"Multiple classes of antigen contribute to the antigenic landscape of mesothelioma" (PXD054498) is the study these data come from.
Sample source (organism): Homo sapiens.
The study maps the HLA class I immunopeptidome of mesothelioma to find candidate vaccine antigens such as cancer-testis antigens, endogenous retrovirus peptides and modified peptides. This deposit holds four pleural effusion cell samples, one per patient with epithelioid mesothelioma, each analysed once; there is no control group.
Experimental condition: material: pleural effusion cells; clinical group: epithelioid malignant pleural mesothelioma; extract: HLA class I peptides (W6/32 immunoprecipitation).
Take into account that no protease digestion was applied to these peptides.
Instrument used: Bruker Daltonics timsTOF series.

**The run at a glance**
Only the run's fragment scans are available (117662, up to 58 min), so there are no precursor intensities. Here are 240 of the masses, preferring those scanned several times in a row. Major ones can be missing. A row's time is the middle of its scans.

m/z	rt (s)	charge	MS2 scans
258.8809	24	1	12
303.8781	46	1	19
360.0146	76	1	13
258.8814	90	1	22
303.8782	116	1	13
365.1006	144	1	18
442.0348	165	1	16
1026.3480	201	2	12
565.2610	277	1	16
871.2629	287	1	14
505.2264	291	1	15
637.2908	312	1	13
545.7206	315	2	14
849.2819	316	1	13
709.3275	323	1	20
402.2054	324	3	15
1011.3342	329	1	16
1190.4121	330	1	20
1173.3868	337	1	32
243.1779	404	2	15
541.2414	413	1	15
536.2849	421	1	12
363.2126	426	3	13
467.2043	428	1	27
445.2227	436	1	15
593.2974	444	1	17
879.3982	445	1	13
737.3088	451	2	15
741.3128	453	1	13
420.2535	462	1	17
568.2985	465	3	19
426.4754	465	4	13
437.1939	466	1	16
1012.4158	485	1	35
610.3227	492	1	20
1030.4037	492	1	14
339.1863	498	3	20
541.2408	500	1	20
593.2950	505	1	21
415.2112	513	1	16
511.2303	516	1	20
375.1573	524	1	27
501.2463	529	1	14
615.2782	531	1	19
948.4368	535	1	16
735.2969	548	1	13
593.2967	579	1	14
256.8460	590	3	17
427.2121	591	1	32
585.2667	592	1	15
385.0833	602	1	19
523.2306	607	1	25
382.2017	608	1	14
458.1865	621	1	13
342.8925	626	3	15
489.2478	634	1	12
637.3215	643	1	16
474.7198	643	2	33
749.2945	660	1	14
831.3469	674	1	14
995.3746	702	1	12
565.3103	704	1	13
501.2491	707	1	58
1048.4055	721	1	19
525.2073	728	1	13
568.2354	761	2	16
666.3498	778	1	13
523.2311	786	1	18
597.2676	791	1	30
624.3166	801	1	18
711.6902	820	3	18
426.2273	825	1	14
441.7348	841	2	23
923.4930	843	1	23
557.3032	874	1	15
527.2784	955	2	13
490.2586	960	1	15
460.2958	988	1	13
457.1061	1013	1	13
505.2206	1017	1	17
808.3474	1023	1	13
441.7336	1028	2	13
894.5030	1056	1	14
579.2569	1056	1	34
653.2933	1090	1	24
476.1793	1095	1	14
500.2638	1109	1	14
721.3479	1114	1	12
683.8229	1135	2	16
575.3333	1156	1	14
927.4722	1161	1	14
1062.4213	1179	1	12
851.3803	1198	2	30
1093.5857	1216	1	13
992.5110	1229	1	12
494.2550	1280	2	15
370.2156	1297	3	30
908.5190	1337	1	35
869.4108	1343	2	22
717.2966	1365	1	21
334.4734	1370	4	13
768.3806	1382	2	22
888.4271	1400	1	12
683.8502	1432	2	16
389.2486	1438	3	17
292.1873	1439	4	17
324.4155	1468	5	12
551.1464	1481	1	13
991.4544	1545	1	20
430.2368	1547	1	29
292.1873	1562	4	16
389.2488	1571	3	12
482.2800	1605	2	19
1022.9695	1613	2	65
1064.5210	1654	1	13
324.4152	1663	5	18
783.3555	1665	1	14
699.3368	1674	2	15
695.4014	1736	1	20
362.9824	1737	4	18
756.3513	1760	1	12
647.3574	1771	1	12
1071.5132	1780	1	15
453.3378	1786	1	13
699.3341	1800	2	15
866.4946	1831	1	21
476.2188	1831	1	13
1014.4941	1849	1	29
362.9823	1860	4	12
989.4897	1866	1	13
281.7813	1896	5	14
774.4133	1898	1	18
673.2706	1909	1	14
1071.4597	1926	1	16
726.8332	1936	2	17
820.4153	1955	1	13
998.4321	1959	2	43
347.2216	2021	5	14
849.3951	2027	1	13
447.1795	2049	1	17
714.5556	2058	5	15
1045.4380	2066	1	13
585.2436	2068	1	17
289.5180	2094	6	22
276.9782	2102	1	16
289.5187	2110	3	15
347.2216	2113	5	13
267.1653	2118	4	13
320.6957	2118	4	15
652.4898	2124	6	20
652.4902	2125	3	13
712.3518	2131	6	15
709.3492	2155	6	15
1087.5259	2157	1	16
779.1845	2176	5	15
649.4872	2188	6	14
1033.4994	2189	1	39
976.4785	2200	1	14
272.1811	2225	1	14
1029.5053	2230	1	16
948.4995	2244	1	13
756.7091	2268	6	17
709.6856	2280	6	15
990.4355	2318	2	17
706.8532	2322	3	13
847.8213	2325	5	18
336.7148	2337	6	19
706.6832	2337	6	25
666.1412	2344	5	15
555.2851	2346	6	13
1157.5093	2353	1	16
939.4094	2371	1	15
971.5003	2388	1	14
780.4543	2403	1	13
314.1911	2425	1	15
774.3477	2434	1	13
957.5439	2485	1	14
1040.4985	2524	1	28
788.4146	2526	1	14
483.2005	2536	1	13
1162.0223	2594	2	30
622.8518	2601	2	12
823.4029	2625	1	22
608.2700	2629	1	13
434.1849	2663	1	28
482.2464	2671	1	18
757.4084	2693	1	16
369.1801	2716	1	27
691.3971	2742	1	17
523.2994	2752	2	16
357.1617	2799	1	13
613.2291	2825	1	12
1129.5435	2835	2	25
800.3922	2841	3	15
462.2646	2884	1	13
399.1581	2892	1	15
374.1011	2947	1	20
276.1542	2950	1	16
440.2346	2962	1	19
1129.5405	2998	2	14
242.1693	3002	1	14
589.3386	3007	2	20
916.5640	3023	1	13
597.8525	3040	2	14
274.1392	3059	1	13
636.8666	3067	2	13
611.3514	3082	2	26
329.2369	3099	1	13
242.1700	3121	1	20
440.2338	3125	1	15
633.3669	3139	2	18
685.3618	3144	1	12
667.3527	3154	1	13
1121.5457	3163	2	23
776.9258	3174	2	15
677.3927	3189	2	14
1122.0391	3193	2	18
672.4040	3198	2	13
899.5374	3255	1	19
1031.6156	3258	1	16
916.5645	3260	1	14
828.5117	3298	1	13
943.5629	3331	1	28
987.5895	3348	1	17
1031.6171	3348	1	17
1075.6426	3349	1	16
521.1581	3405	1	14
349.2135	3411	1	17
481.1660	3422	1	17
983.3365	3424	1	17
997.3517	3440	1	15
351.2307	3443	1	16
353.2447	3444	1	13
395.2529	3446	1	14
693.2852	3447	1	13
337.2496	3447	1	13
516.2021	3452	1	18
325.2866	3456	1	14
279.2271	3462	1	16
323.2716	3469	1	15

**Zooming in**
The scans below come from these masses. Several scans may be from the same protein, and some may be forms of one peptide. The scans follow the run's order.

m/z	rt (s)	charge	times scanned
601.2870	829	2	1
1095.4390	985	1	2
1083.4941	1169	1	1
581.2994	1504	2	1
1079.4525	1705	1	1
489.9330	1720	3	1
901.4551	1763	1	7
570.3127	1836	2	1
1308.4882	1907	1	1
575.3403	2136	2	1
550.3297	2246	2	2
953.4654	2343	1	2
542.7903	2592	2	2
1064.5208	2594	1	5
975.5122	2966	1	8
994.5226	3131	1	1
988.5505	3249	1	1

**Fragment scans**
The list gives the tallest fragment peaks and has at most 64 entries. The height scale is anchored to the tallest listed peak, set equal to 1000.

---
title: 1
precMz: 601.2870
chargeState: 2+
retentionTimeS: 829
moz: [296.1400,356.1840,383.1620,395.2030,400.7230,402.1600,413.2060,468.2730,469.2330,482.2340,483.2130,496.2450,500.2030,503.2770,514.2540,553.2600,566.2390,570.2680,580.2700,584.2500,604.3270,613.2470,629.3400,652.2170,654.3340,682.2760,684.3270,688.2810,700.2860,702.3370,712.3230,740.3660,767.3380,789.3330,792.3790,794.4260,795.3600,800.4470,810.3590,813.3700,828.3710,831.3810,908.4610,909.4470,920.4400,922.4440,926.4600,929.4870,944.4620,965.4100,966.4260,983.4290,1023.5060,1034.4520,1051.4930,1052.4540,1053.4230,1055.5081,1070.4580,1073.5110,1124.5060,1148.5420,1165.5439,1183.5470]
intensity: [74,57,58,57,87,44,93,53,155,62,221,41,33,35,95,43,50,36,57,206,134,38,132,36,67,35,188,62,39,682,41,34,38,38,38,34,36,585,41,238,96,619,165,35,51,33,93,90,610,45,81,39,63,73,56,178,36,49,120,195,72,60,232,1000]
First choice: QELETSTGHSL (confidence 99%)
Protein: Leucine-rich repeat flightless-interacting protein 1 (LRRFIP1, Q32MZ4)
Peak annotations:
- y7, 702.3370
- y8, 831.3810
- y9, 944.4620
- y8-H2O, 813.3700
- b4-NH3, 483.2130
- b5-NH3, 584.2500
- y10, 1073.5110
- y7-H2O, 684.3270
- b10-H2O, 1052.4540
- b10, 1070.4580
- b8-H2O, 828.3710
- y5, 514.2540
- y9-H2O, 926.4600
- y4, 413.2060
- b9-NH3, 966.4260
- b6, 688.2810
- b4-H2O, 482.2340
- int STGH, 383.1620
- y3, 356.1840
- y4-H2O, 395.2030
- y10-H2O, 1055.5081
- b9-H2O, 965.4100
- y5-H2O, 496.2450
- b9, 983.4290
- b7, 789.3330
- b10-NH3, 1053.4230

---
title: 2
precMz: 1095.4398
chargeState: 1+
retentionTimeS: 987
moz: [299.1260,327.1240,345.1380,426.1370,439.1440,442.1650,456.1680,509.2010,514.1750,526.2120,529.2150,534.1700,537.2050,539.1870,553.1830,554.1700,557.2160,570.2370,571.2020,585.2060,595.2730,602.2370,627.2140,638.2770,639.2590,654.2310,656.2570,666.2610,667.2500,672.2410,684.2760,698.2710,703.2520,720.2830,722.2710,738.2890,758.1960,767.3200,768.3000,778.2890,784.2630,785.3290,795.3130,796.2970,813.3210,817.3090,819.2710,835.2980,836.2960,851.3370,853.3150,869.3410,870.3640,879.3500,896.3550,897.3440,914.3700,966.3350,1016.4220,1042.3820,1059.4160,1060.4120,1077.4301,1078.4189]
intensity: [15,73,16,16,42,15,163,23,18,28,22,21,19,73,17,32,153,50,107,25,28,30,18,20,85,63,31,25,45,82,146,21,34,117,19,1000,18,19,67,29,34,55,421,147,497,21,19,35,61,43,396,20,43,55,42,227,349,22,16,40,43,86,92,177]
First choice: ELDPDNETY (confidence 99%)
Protein: Small glutamine-rich tetratricopeptide repeat-containing protein alpha (SGTA, O43765)
Peak annotations:
- y6, 738.2890
- b7, 813.3210
- b7-H2O, 795.3130
- y7, 853.3150
- b8, 914.3700
- b8-NH3, 897.3440
- precursor-NH3, 1078.4189
- int PDNE, 456.1680
- int PDNET, 557.2160
- b7-NH3, 796.2970
- b6, 684.2760
- y6-H2O, 720.2830
- precursor-H2O, 1077.4301
- int PDN, 327.1240
- y7-NH3, 836.2960
- a7, 785.3290
- b5, 570.2370
- b6-NH3, 667.2500
- b8-H2O, 896.3550
- y7-H2O, 835.2980
- y4, 526.2120
- int NET, 345.1380

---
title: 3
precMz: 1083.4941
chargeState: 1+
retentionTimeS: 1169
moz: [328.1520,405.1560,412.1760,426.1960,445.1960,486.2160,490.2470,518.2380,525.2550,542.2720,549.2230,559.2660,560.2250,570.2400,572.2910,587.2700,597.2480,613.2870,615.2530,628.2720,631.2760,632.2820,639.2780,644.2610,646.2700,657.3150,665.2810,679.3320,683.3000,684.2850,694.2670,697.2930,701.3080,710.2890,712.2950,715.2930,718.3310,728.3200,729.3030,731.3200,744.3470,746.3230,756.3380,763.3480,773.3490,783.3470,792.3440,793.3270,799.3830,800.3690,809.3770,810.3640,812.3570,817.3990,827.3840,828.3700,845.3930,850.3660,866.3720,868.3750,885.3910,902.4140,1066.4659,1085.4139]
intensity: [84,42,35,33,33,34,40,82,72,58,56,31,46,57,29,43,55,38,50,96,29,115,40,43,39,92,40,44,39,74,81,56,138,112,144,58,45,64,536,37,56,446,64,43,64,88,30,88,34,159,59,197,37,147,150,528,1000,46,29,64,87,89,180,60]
First choice: TSDTLNNVGY (confidence 99%)
Protein: Leucine-rich repeat flightless-interacting protein 1 (LRRFIP1, Q32MZ4)
Peak annotations:
- b8, 845.3930
- b7-NH3, 729.3030
- b8-NH3, 828.3700
- b7, 746.3230
- precursor-NH3, 1066.4659
- b8-H2O, 827.3840
- a8, 817.3990
- b6, 632.2820
- b9, 902.4140
- b9-NH3, 885.3910
- int NNV, 328.1520
- b5, 518.2380
- b7-H2O, 728.3200
- y5-NH3, 549.2230
- b6-NH3, 615.2530
- a7, 718.3310
- y6, 679.3320
- y7-NH3, 763.3480
- b4, 405.1560
- a5, 490.2470

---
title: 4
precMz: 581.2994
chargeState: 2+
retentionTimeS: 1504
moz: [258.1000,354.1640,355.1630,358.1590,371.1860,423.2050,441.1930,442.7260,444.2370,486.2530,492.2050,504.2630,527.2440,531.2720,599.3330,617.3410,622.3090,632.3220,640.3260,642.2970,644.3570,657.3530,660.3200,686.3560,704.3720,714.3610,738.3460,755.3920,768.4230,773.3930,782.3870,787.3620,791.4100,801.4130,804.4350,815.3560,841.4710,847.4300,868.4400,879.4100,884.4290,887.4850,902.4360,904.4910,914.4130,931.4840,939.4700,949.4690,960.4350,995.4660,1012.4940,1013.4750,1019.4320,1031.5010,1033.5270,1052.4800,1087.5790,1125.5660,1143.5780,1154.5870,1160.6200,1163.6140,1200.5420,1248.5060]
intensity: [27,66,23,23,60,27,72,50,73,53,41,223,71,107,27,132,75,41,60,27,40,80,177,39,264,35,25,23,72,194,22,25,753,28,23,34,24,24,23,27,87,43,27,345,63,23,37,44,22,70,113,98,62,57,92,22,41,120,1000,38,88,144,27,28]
First choice: QEISSLKDEL (confidence 99%)
Protein: Myosin phosphatase Rho-interacting protein (MPRIP, Q6WCQ1)
Peak annotations:
- y7, 791.4100
- y8, 904.4910
- y6, 704.3720
- y4, 504.2630
- y7-H2O, 773.3930
- y5, 617.3410
- b9-H2O, 1012.4940
- b9-NH3, 1013.4750
- y9, 1033.5270
- b8-NH3, 884.4290
- y8-NH3++, 444.2370
- b4-NH3, 441.1930
- b7-H2O, 768.4230
- b5-H2O, 527.2440
- b3-NH3, 354.1640
- b6-H2O, 640.3260
- b3, 371.1860
- y4-H2O, 486.2530
- b8-NH3++, 442.7260
- y8-NH3, 887.4850
- y6-H2O, 686.3560
- b2, 258.1000
- y5-H2O, 599.3330
- b3-NH3 isotope, 355.1630
- y3-H2O, 358.1590

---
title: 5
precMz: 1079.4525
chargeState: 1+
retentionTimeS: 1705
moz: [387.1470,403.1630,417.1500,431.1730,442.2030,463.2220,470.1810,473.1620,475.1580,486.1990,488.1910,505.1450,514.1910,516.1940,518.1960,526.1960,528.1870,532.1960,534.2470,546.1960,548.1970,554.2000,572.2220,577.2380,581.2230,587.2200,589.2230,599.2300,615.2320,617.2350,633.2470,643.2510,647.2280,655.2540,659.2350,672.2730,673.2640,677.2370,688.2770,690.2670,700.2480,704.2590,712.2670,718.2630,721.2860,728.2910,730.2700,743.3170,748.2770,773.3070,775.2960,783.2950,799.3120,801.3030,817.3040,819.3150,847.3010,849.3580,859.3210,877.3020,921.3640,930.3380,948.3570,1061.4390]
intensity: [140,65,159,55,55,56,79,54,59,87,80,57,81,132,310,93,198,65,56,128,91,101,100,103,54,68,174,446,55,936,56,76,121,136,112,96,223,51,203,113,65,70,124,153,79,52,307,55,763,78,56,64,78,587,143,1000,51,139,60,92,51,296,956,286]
First choice: TEADEAMAEL (confidence 99%)
Protein: Nuclear pore complex protein Nup205 (NUP205, Q92621)
Peak annotations:
- b8, 819.3150
- b9, 948.3570
- b6, 617.2350
- b7, 748.2770
- b8-H2O, 801.3030
- b6-H2O, 599.2300
- b7-H2O, 730.2700
- b9-H2O, 930.3380
- precursor-H2O, 1061.4390
- b5-H2O, 528.1870
- b4, 417.1500
- int ADEA, 387.1470
- y8, 849.3580
- b5, 546.1960
- int EAMA, 403.1630
- y5, 534.2470
- y4, 463.2220

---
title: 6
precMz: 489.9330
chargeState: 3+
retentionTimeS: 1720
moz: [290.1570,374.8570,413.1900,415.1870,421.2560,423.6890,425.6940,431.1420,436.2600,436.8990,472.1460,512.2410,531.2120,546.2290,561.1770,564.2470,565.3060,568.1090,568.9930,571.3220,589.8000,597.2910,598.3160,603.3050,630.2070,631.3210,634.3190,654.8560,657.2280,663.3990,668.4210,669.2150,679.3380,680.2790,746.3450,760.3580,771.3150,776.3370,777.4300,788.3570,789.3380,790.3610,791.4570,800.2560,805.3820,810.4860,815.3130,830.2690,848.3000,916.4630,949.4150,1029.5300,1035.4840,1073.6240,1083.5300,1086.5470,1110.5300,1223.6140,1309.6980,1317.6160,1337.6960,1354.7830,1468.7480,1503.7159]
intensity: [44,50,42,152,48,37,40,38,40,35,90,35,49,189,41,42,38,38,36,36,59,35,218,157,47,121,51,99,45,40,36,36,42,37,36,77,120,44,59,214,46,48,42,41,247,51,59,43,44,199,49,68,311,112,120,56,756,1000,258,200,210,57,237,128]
First choice: REEMLEKHGIIL (confidence 95%)
Protein: Leucine-rich repeat flightless-interacting protein 1 (LRRFIP1, Q32MZ4)
Peak annotations:
- b10, 1223.6140
- b9, 1110.5300
- b8-H2O, 1035.4840
- b6, 788.3570
- b7, 916.4630
- b4, 546.2290
- b10-H2O++, 603.3050
- b3, 415.1870
- a6, 760.3580
- int HGII, 421.2560
- int KHGI, 436.2600

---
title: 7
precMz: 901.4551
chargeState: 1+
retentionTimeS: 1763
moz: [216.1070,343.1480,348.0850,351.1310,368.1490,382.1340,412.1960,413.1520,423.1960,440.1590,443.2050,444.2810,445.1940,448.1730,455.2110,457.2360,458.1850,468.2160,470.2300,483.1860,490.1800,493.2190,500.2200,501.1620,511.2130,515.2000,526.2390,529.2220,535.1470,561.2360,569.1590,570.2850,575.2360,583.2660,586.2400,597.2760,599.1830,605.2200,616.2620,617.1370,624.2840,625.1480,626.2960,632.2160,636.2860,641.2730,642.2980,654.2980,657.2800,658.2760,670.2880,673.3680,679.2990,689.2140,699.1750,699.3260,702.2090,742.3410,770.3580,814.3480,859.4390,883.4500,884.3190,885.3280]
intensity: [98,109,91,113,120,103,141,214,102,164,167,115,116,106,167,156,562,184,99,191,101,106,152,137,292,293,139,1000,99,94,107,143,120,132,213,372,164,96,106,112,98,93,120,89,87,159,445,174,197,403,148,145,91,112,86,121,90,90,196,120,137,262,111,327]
First choice: GEEAAAIGAL (confidence 60%) or GDDAVALQI (confidence 40%)
Protein: Leukocyte receptor cluster member 9 (LENG9, Q96B70), if the peptide is right
Peak annotations for the first candidate:
- b6, 529.2220
- b5, 458.1850
- b7, 642.2980
- b6-H2O, 511.2130
- precursor-H2O, 883.4500
- b9, 770.3580
- b8, 699.3260
- y5, 444.2810
- b7-H2O, 624.2840

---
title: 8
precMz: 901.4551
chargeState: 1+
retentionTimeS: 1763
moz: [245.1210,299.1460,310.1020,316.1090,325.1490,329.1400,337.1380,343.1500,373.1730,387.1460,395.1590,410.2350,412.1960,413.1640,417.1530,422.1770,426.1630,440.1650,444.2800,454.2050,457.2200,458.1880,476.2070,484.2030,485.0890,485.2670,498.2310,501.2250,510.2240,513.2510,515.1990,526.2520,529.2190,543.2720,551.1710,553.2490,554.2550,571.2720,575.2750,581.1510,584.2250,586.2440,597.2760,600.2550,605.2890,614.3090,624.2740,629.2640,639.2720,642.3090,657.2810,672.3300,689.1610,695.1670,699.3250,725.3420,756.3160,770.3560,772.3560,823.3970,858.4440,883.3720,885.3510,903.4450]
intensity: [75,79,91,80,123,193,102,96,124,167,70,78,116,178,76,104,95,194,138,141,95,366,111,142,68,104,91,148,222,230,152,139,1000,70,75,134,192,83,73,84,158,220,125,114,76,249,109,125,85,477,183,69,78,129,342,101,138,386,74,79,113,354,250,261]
First choice: DEAAAQALI (confidence 55%) or GEEAAAIGAL (confidence 30%)
Peak annotations for the first candidate:
- b8, 770.3560
- b5, 458.1880
- b6, 586.2440
- b5-H2O, 440.1650
- b7, 657.2810
- b4, 387.1460
- y4, 444.2800
- b7-H2O, 639.2720
- b3, 316.1090

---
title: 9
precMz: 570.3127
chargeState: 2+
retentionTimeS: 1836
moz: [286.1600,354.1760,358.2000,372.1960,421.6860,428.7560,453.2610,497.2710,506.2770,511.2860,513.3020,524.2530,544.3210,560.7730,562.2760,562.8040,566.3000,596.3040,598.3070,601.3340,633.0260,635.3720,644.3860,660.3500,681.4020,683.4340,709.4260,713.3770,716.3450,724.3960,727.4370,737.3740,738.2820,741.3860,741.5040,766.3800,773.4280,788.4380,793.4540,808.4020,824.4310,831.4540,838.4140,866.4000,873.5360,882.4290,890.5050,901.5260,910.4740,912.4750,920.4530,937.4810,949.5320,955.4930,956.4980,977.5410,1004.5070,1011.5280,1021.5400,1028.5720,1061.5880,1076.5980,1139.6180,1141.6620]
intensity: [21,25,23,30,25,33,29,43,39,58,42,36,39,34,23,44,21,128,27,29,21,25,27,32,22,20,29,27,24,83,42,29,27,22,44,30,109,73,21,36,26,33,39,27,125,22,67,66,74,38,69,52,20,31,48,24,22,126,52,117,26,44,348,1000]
First choice: KTWKPFIGY (confidence 99%)
Protein: Phospholipase DDHD1 (DDHD1, Q8NEL9)
Peak annotations:
- precursor, 1139.6180
- y5, 596.3040
- y8, 1011.5280
- a7, 873.5360
- y6, 724.3960
- y7, 910.4740
- b6, 788.4380
- b7, 901.5260
- b4, 544.3210

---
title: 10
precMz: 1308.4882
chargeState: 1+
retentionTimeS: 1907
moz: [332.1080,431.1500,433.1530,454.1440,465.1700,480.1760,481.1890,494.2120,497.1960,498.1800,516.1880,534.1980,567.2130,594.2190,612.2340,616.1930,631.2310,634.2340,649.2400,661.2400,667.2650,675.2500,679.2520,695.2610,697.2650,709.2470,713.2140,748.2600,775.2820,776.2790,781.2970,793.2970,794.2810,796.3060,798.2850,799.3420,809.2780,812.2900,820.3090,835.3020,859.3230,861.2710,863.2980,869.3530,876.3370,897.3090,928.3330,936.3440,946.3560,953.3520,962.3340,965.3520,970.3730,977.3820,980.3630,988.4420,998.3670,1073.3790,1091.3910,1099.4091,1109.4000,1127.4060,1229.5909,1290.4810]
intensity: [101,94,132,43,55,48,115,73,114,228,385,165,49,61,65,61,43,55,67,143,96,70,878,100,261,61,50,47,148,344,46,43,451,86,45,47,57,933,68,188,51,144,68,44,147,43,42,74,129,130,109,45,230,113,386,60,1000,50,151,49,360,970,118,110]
First choice: DSETTYDWEY (confidence 99%)
Protein: ADAMTS-like protein 3 (ADAMTSL3, P82987)
Peak annotations:
- b8, 998.3670
- b9, 1127.4060
- b7, 812.2900
- b6-H2O, 679.2520
- b7-H2O, 794.2810
- b8-H2O, 980.3630
- b5-H2O, 516.1880
- b9-H2O, 1109.4000
- b6, 697.2650
- a8, 970.3730
- b5, 534.1980
- y5, 775.2820
- y6, 876.3370
- b4, 433.1530
- int TTYD, 481.1890
- y3, 497.1960
- y7, 977.3820
- precursor-H2O, 1290.4810
- b3, 332.1080
- int DWE, 431.1500
- y4, 612.2340
- y4-H2O, 594.2190
- int YDW, 465.1700
- a9, 1099.4091

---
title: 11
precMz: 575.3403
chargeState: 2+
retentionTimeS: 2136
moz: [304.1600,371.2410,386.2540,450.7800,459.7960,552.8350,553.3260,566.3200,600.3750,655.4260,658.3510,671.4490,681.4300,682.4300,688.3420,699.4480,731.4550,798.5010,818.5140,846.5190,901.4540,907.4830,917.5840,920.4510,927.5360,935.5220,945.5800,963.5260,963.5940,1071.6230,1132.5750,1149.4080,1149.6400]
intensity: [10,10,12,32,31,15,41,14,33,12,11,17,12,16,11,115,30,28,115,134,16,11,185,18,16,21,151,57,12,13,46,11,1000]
First choice: TIRTKVFVW (confidence 99%)
Protein: E3 ubiquitin-protein ligase HERC2 (HERC2, O95714)
Peak annotations:
- a8, 917.5840
- b8, 945.5800
- b7, 846.5190
- a7, 818.5140
- b6, 699.4480
- b5, 600.3750
- y7, 935.5220
- a6, 671.4490
- b8-H2O, 927.5360
- b6-NH3, 682.4300
- precursor-H2O++, 566.3200
- int RTK, 386.2540
- b6-H2O, 681.4300
- y2, 304.1600
- b3, 371.2410

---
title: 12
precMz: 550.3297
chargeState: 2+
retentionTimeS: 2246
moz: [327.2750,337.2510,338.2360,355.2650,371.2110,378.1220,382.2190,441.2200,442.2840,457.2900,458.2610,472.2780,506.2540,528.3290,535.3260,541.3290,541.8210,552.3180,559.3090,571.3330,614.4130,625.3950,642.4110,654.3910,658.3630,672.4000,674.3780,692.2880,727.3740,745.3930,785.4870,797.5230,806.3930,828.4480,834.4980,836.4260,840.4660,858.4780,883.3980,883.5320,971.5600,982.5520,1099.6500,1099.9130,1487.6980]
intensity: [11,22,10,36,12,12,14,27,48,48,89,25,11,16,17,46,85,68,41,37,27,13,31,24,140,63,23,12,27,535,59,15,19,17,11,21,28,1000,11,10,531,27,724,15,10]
First choice: KLLSSLPRW (confidence 99%)
Protein: E3 ubiquitin-protein ligase HERC2 (HERC2, O95714)
Peak annotations:
- y7, 858.4780
- precursor, 1099.6500
- y6, 745.3930
- y8, 971.5600
- y5, 658.3630
- precursor-NH3++, 541.8210
- precursor-H2O++, 541.3290
- y4, 571.3330
- b3, 355.2650
- b6, 642.4110
- y7-H2O, 840.4660
- y6-H2O, 727.3740
- a6, 614.4130
- y3-NH3, 441.2200
- b6-NH3, 625.3950
- a3, 327.2750
- b3-NH3, 338.2360

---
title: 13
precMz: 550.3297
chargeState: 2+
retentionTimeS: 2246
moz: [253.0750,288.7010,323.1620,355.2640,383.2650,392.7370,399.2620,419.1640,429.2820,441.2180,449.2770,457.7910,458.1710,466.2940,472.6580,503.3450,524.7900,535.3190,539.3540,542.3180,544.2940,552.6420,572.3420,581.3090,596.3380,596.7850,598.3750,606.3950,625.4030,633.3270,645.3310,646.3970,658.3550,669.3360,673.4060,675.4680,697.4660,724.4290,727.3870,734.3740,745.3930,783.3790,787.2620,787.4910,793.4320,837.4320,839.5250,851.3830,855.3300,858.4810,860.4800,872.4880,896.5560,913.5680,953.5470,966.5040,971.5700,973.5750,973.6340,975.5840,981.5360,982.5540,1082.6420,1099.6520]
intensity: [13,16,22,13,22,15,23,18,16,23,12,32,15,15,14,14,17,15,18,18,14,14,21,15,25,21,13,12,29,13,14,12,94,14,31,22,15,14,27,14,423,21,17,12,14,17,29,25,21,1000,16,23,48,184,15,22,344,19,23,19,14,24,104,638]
Same precursor as scan 12 and at about the same time. The peaks in common include scan 12's b3, y5, y6, y7 and y8.
First choice: KLLSSLPRW (confidence 98%)
Protein: E3 ubiquitin-protein ligase HERC2 (HERC2, O95714)
Peak annotations:
- y7, 858.4810
- precursor, 1099.6520
- y6, 745.3930
- y8, 971.5700
- y5, 658.3550
- b6-NH3, 625.4030
- y6-H2O, 727.3870
- y3-NH3, 441.2180
- y8-H2O, 953.5470
- b3, 355.2640

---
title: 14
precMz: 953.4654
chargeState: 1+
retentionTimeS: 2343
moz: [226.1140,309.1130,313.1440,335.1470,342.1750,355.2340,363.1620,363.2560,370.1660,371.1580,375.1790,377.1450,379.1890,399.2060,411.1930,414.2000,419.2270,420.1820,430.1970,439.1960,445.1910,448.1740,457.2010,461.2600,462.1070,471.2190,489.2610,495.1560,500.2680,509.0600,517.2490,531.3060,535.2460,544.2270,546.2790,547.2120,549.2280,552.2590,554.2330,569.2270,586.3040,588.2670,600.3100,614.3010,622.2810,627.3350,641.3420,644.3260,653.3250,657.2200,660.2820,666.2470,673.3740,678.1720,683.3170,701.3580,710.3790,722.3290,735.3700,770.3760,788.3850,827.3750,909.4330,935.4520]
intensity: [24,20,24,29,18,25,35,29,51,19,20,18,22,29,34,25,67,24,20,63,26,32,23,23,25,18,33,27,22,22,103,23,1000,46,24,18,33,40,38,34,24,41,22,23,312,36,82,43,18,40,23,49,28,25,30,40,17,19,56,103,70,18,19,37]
First choice: FALSPQGSF (confidence 99%)
Protein: ADAMTS-like protein 3 (ADAMTSL3, P82987)
Peak annotations:
- y5, 535.2460
- y6, 622.2810
- b8-H2O, 770.3760
- y5-H2O, 517.2490
- b8, 788.3850
- b4, 419.2270
- y7, 735.3700
- int SPQG, 370.1660
- b6, 644.3260
- b7, 701.3580
- precursor-H2O, 935.4520
- int PQ, 226.1140
- y4-H2O, 420.1820
- int SPQ, 313.1440

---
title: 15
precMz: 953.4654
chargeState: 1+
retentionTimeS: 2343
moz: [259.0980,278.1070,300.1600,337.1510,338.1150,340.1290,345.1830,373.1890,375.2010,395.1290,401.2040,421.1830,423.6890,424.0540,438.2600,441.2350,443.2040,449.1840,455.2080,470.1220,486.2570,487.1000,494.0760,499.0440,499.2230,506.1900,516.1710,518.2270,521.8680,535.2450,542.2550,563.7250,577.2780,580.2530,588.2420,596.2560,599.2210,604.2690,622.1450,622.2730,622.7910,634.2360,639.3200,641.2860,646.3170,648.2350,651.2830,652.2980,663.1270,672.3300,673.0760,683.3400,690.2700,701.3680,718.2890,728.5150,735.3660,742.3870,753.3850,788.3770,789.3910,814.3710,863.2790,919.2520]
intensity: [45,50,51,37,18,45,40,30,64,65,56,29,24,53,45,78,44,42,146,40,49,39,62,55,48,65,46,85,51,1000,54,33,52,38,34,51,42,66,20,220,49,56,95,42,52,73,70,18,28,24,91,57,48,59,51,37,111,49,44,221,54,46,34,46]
Same precursor as scan 14 and at about the same time. Shared peaks include scan 14's b7, b8, y5, y6 and y7.
First choice: FALSPQGSF (confidence 99%)
Protein: ADAMTS-like protein 3 (ADAMTSL3, P82987)
Peak annotations:
- y5, 535.2450
- b8, 788.3770
- y6, 622.2730
- y7, 735.3660
- y5-NH3, 518.2270
- y6-H2O, 604.2690
- b7, 701.3680
- b7-H2O, 683.3400
- b4-H2O, 401.2040
- y8-NH3, 789.3910
- y4-NH3, 421.1830

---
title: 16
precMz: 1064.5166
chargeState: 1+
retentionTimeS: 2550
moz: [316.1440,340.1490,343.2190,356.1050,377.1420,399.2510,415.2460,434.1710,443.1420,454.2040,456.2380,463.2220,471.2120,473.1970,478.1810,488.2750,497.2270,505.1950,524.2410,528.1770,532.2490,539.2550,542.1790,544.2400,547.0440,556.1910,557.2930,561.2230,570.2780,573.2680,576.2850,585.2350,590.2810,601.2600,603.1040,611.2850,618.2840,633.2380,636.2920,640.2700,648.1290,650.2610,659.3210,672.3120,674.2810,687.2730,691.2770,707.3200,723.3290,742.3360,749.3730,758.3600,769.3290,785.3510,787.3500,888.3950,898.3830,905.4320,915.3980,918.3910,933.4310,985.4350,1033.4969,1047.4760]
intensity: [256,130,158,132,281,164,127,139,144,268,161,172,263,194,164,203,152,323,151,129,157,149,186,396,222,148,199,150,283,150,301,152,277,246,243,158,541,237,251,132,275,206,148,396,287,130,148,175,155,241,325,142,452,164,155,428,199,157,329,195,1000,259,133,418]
First choice: SEVLQDNFL (confidence 99%)
Protein: Interferon-induced protein 44-like (IFI44L, Q53G44)
Peak annotations:
- b8, 933.4310
- y5-H2O, 618.2840
- b7-NH3, 769.3290
- precursor-NH3, 1047.4760
- b6, 672.3120
- b8-H2O, 915.3980
- y6, 749.3730
- int QDNF, 505.1950
- int DNF, 377.1420
- int LQDN, 471.2120
- b3, 316.1440
- y5, 636.2920
- b5, 557.2930
- int VLQD, 456.2380
- a8, 905.4320

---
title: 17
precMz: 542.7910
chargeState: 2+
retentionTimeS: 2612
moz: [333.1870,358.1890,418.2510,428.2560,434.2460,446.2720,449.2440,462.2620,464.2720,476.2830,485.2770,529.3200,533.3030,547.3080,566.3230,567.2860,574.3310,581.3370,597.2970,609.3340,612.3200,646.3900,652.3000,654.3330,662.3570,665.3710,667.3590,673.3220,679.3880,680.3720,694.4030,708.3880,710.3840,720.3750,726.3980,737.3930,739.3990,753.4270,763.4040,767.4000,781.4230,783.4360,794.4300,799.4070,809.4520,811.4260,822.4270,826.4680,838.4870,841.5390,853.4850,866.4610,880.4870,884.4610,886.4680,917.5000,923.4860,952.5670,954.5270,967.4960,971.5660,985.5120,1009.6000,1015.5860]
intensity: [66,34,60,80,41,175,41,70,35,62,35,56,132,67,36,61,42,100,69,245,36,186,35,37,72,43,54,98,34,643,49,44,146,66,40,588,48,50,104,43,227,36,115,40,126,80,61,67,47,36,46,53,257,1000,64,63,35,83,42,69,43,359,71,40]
First choice: VTFGKLYAW (confidence 99%)
Protein: E3 ubiquitin-protein ligase HERC2 (HERC2, O95714) (or a close relative)
Peak annotations:
- y7, 884.4610
- y5, 680.3720
- y6, 737.3930
- y8, 985.5120
- b8, 880.4870
- b6, 646.3900
- int FGKL, 446.2720
- b5, 533.3030
- b7, 809.4520
- int GKLY, 462.2620
- y8-H2O, 967.4960
- int FGK, 333.1870
- int KLYA, 476.2830

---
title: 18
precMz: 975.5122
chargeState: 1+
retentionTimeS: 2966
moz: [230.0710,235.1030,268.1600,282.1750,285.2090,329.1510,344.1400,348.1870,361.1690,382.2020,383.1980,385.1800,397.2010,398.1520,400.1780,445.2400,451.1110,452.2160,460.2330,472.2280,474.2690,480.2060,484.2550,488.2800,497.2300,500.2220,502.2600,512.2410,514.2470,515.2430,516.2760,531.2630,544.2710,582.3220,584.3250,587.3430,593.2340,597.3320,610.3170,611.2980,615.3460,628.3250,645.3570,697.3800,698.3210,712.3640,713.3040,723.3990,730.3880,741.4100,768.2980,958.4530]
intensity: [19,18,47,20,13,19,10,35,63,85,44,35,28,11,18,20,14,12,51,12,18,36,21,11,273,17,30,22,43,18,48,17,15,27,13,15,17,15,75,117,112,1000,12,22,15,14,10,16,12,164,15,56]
First choice: SFIPAVNDL (confidence 99%)
Protein: HAUS augmin-like complex subunit 1 (HAUS1, Q96CS2)
Peak annotations:
- y6, 628.3250
- int PAVND, 497.2300
- y7, 741.4100
- y6-NH3, 611.2980
- b6, 615.3460
- int PAVN, 382.2020
- y6-H2O, 610.3170
- y3, 361.1690
- y4, 460.2330
- b5, 516.2760
- int PAV, 268.1600
- y5-NH3, 514.2470
- b3, 348.1870
- b4, 445.2400
- int IPA, 282.1750
- int ND, 230.0710
- y5-NH3 isotope, 515.2430
- b2, 235.1030
- int AVND, 400.1780
- y5, 531.2630
- y7-H2O, 723.3990
- b6-H2O, 597.3320
- a6, 587.3430
- b7-NH3, 712.3640
- a5, 488.2800

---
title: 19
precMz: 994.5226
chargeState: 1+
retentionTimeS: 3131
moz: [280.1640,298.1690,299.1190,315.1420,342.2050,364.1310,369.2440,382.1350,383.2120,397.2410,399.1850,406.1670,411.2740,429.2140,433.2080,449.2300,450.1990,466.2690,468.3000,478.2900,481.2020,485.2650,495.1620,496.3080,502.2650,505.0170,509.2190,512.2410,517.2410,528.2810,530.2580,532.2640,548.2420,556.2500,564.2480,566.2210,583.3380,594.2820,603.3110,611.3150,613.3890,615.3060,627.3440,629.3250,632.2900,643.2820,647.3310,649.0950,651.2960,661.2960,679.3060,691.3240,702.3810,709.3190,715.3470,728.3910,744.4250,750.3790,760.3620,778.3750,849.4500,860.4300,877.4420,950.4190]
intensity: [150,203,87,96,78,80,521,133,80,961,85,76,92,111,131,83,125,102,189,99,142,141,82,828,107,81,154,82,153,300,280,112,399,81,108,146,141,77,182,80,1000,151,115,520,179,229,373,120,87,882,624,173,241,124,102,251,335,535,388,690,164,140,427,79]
First choice: SYMPSLVVV (confidence 99%)
Protein: E3 ubiquitin-protein ligase HERC2 (HERC2, O95714)
Peak annotations:
- y6, 613.3890
- int PSLV, 397.2410
- b6-H2O, 661.2960
- int PSLVV, 496.3080
- b7, 778.3750
- b6, 679.3060
- a7, 750.3790
- b8, 877.4420
- b7-H2O, 760.3620
- y7, 744.4250
- int PSL, 298.1690
- a8, 849.4500
- int PSL-H2O, 280.1640
- b5, 566.2210
- b3, 382.1350
- int MPSL, 429.2140

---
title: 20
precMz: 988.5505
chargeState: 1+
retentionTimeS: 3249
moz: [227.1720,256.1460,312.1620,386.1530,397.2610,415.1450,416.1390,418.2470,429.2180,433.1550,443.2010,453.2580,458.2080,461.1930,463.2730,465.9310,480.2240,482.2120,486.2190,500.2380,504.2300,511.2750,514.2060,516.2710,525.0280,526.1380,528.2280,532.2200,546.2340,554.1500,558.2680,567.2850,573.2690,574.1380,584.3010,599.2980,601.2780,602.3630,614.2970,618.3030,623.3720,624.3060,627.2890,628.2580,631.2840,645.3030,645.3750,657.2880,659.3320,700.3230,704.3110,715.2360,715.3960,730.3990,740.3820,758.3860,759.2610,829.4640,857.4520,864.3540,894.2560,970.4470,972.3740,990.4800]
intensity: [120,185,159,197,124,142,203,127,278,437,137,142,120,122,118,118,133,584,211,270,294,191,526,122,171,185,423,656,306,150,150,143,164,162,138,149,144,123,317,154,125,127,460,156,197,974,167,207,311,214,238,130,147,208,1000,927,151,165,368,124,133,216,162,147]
First choice: SEDTVLLVL (confidence 70%) or SSEEVLLIV (confidence 20%)
Protein: Triacylglycerol hydrolase DDHD2 (DDHD2, O94830), if the peptide is right
Peak annotations for the first candidate:
- b7-H2O, 740.3820
- b6, 645.3030
- b7, 758.3860
- b5, 532.2200
- b5-H2O, 514.2060
- b6-H2O, 627.2890
- b4, 433.1550
- b8, 857.4520
- a5, 504.2300
- a7, 730.3990
- a8, 829.4640
- b4-H2O, 415.1450

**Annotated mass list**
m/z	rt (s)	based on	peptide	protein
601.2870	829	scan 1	QELETSTGHSL	LRRFIP1
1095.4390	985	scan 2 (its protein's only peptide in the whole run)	ELDPDNETY	SGTA (rests on one peptide)
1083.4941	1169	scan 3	TSDTLNNVGY	LRRFIP1
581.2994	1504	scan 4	QEISSLKDEL	MPRIP
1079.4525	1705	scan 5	TEADEAMAEL	NUP205
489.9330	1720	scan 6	REEMLEKHGIIL	LRRFIP1
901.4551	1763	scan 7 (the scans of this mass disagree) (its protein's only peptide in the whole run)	GEEAAAIGAL (uncertain)	LENG9, if the peptide is right (rests on one peptide)
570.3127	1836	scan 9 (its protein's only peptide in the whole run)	KTWKPFIGY	DDHD1 (rests on one peptide)
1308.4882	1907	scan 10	DSETTYDWEY	ADAMTSL3
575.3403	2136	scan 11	TIRTKVFVW	HERC2
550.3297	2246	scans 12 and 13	KLLSSLPRW	HERC2
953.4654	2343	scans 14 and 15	FALSPQGSF	ADAMTSL3
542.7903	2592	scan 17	VTFGKLYAW	HERC2 (or a close relative)
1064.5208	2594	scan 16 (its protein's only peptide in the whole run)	SEVLQDNFL	IFI44L (rests on one peptide)
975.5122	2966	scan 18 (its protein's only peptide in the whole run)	SFIPAVNDL	HAUS1 (rests on one peptide)
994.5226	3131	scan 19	SYMPSLVVV	HERC2
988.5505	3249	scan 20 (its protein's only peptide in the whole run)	SEDTVLLVL (uncertain)	DDHD2, if the peptide is right (rests on one peptide)

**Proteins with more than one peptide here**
- Scans 1, 3 and 6: 3 peptides of Leucine-rich repeat flightless-interacting protein 1 (LRRFIP1, Q32MZ4). These scans cover residues 244-255, 265-274 and 462-472 of its 808 residues.
- Scans 10, 14 and 15: 2 peptides of ADAMTS-like protein 3 (ADAMTSL3, P82987). These scans cover residues 38-46 and 641-650 of its 1691 residues.
- Scans 11, 12, 13, 17 and 19: 4 peptides of E3 ubiquitin-protein ligase HERC2 (HERC2, O95714). These scans cover residues 1535-1543, 1730-1738, 2843-2851 and 2956-2964 of its 4834 residues. 1 of the peptides could also come from a close relative.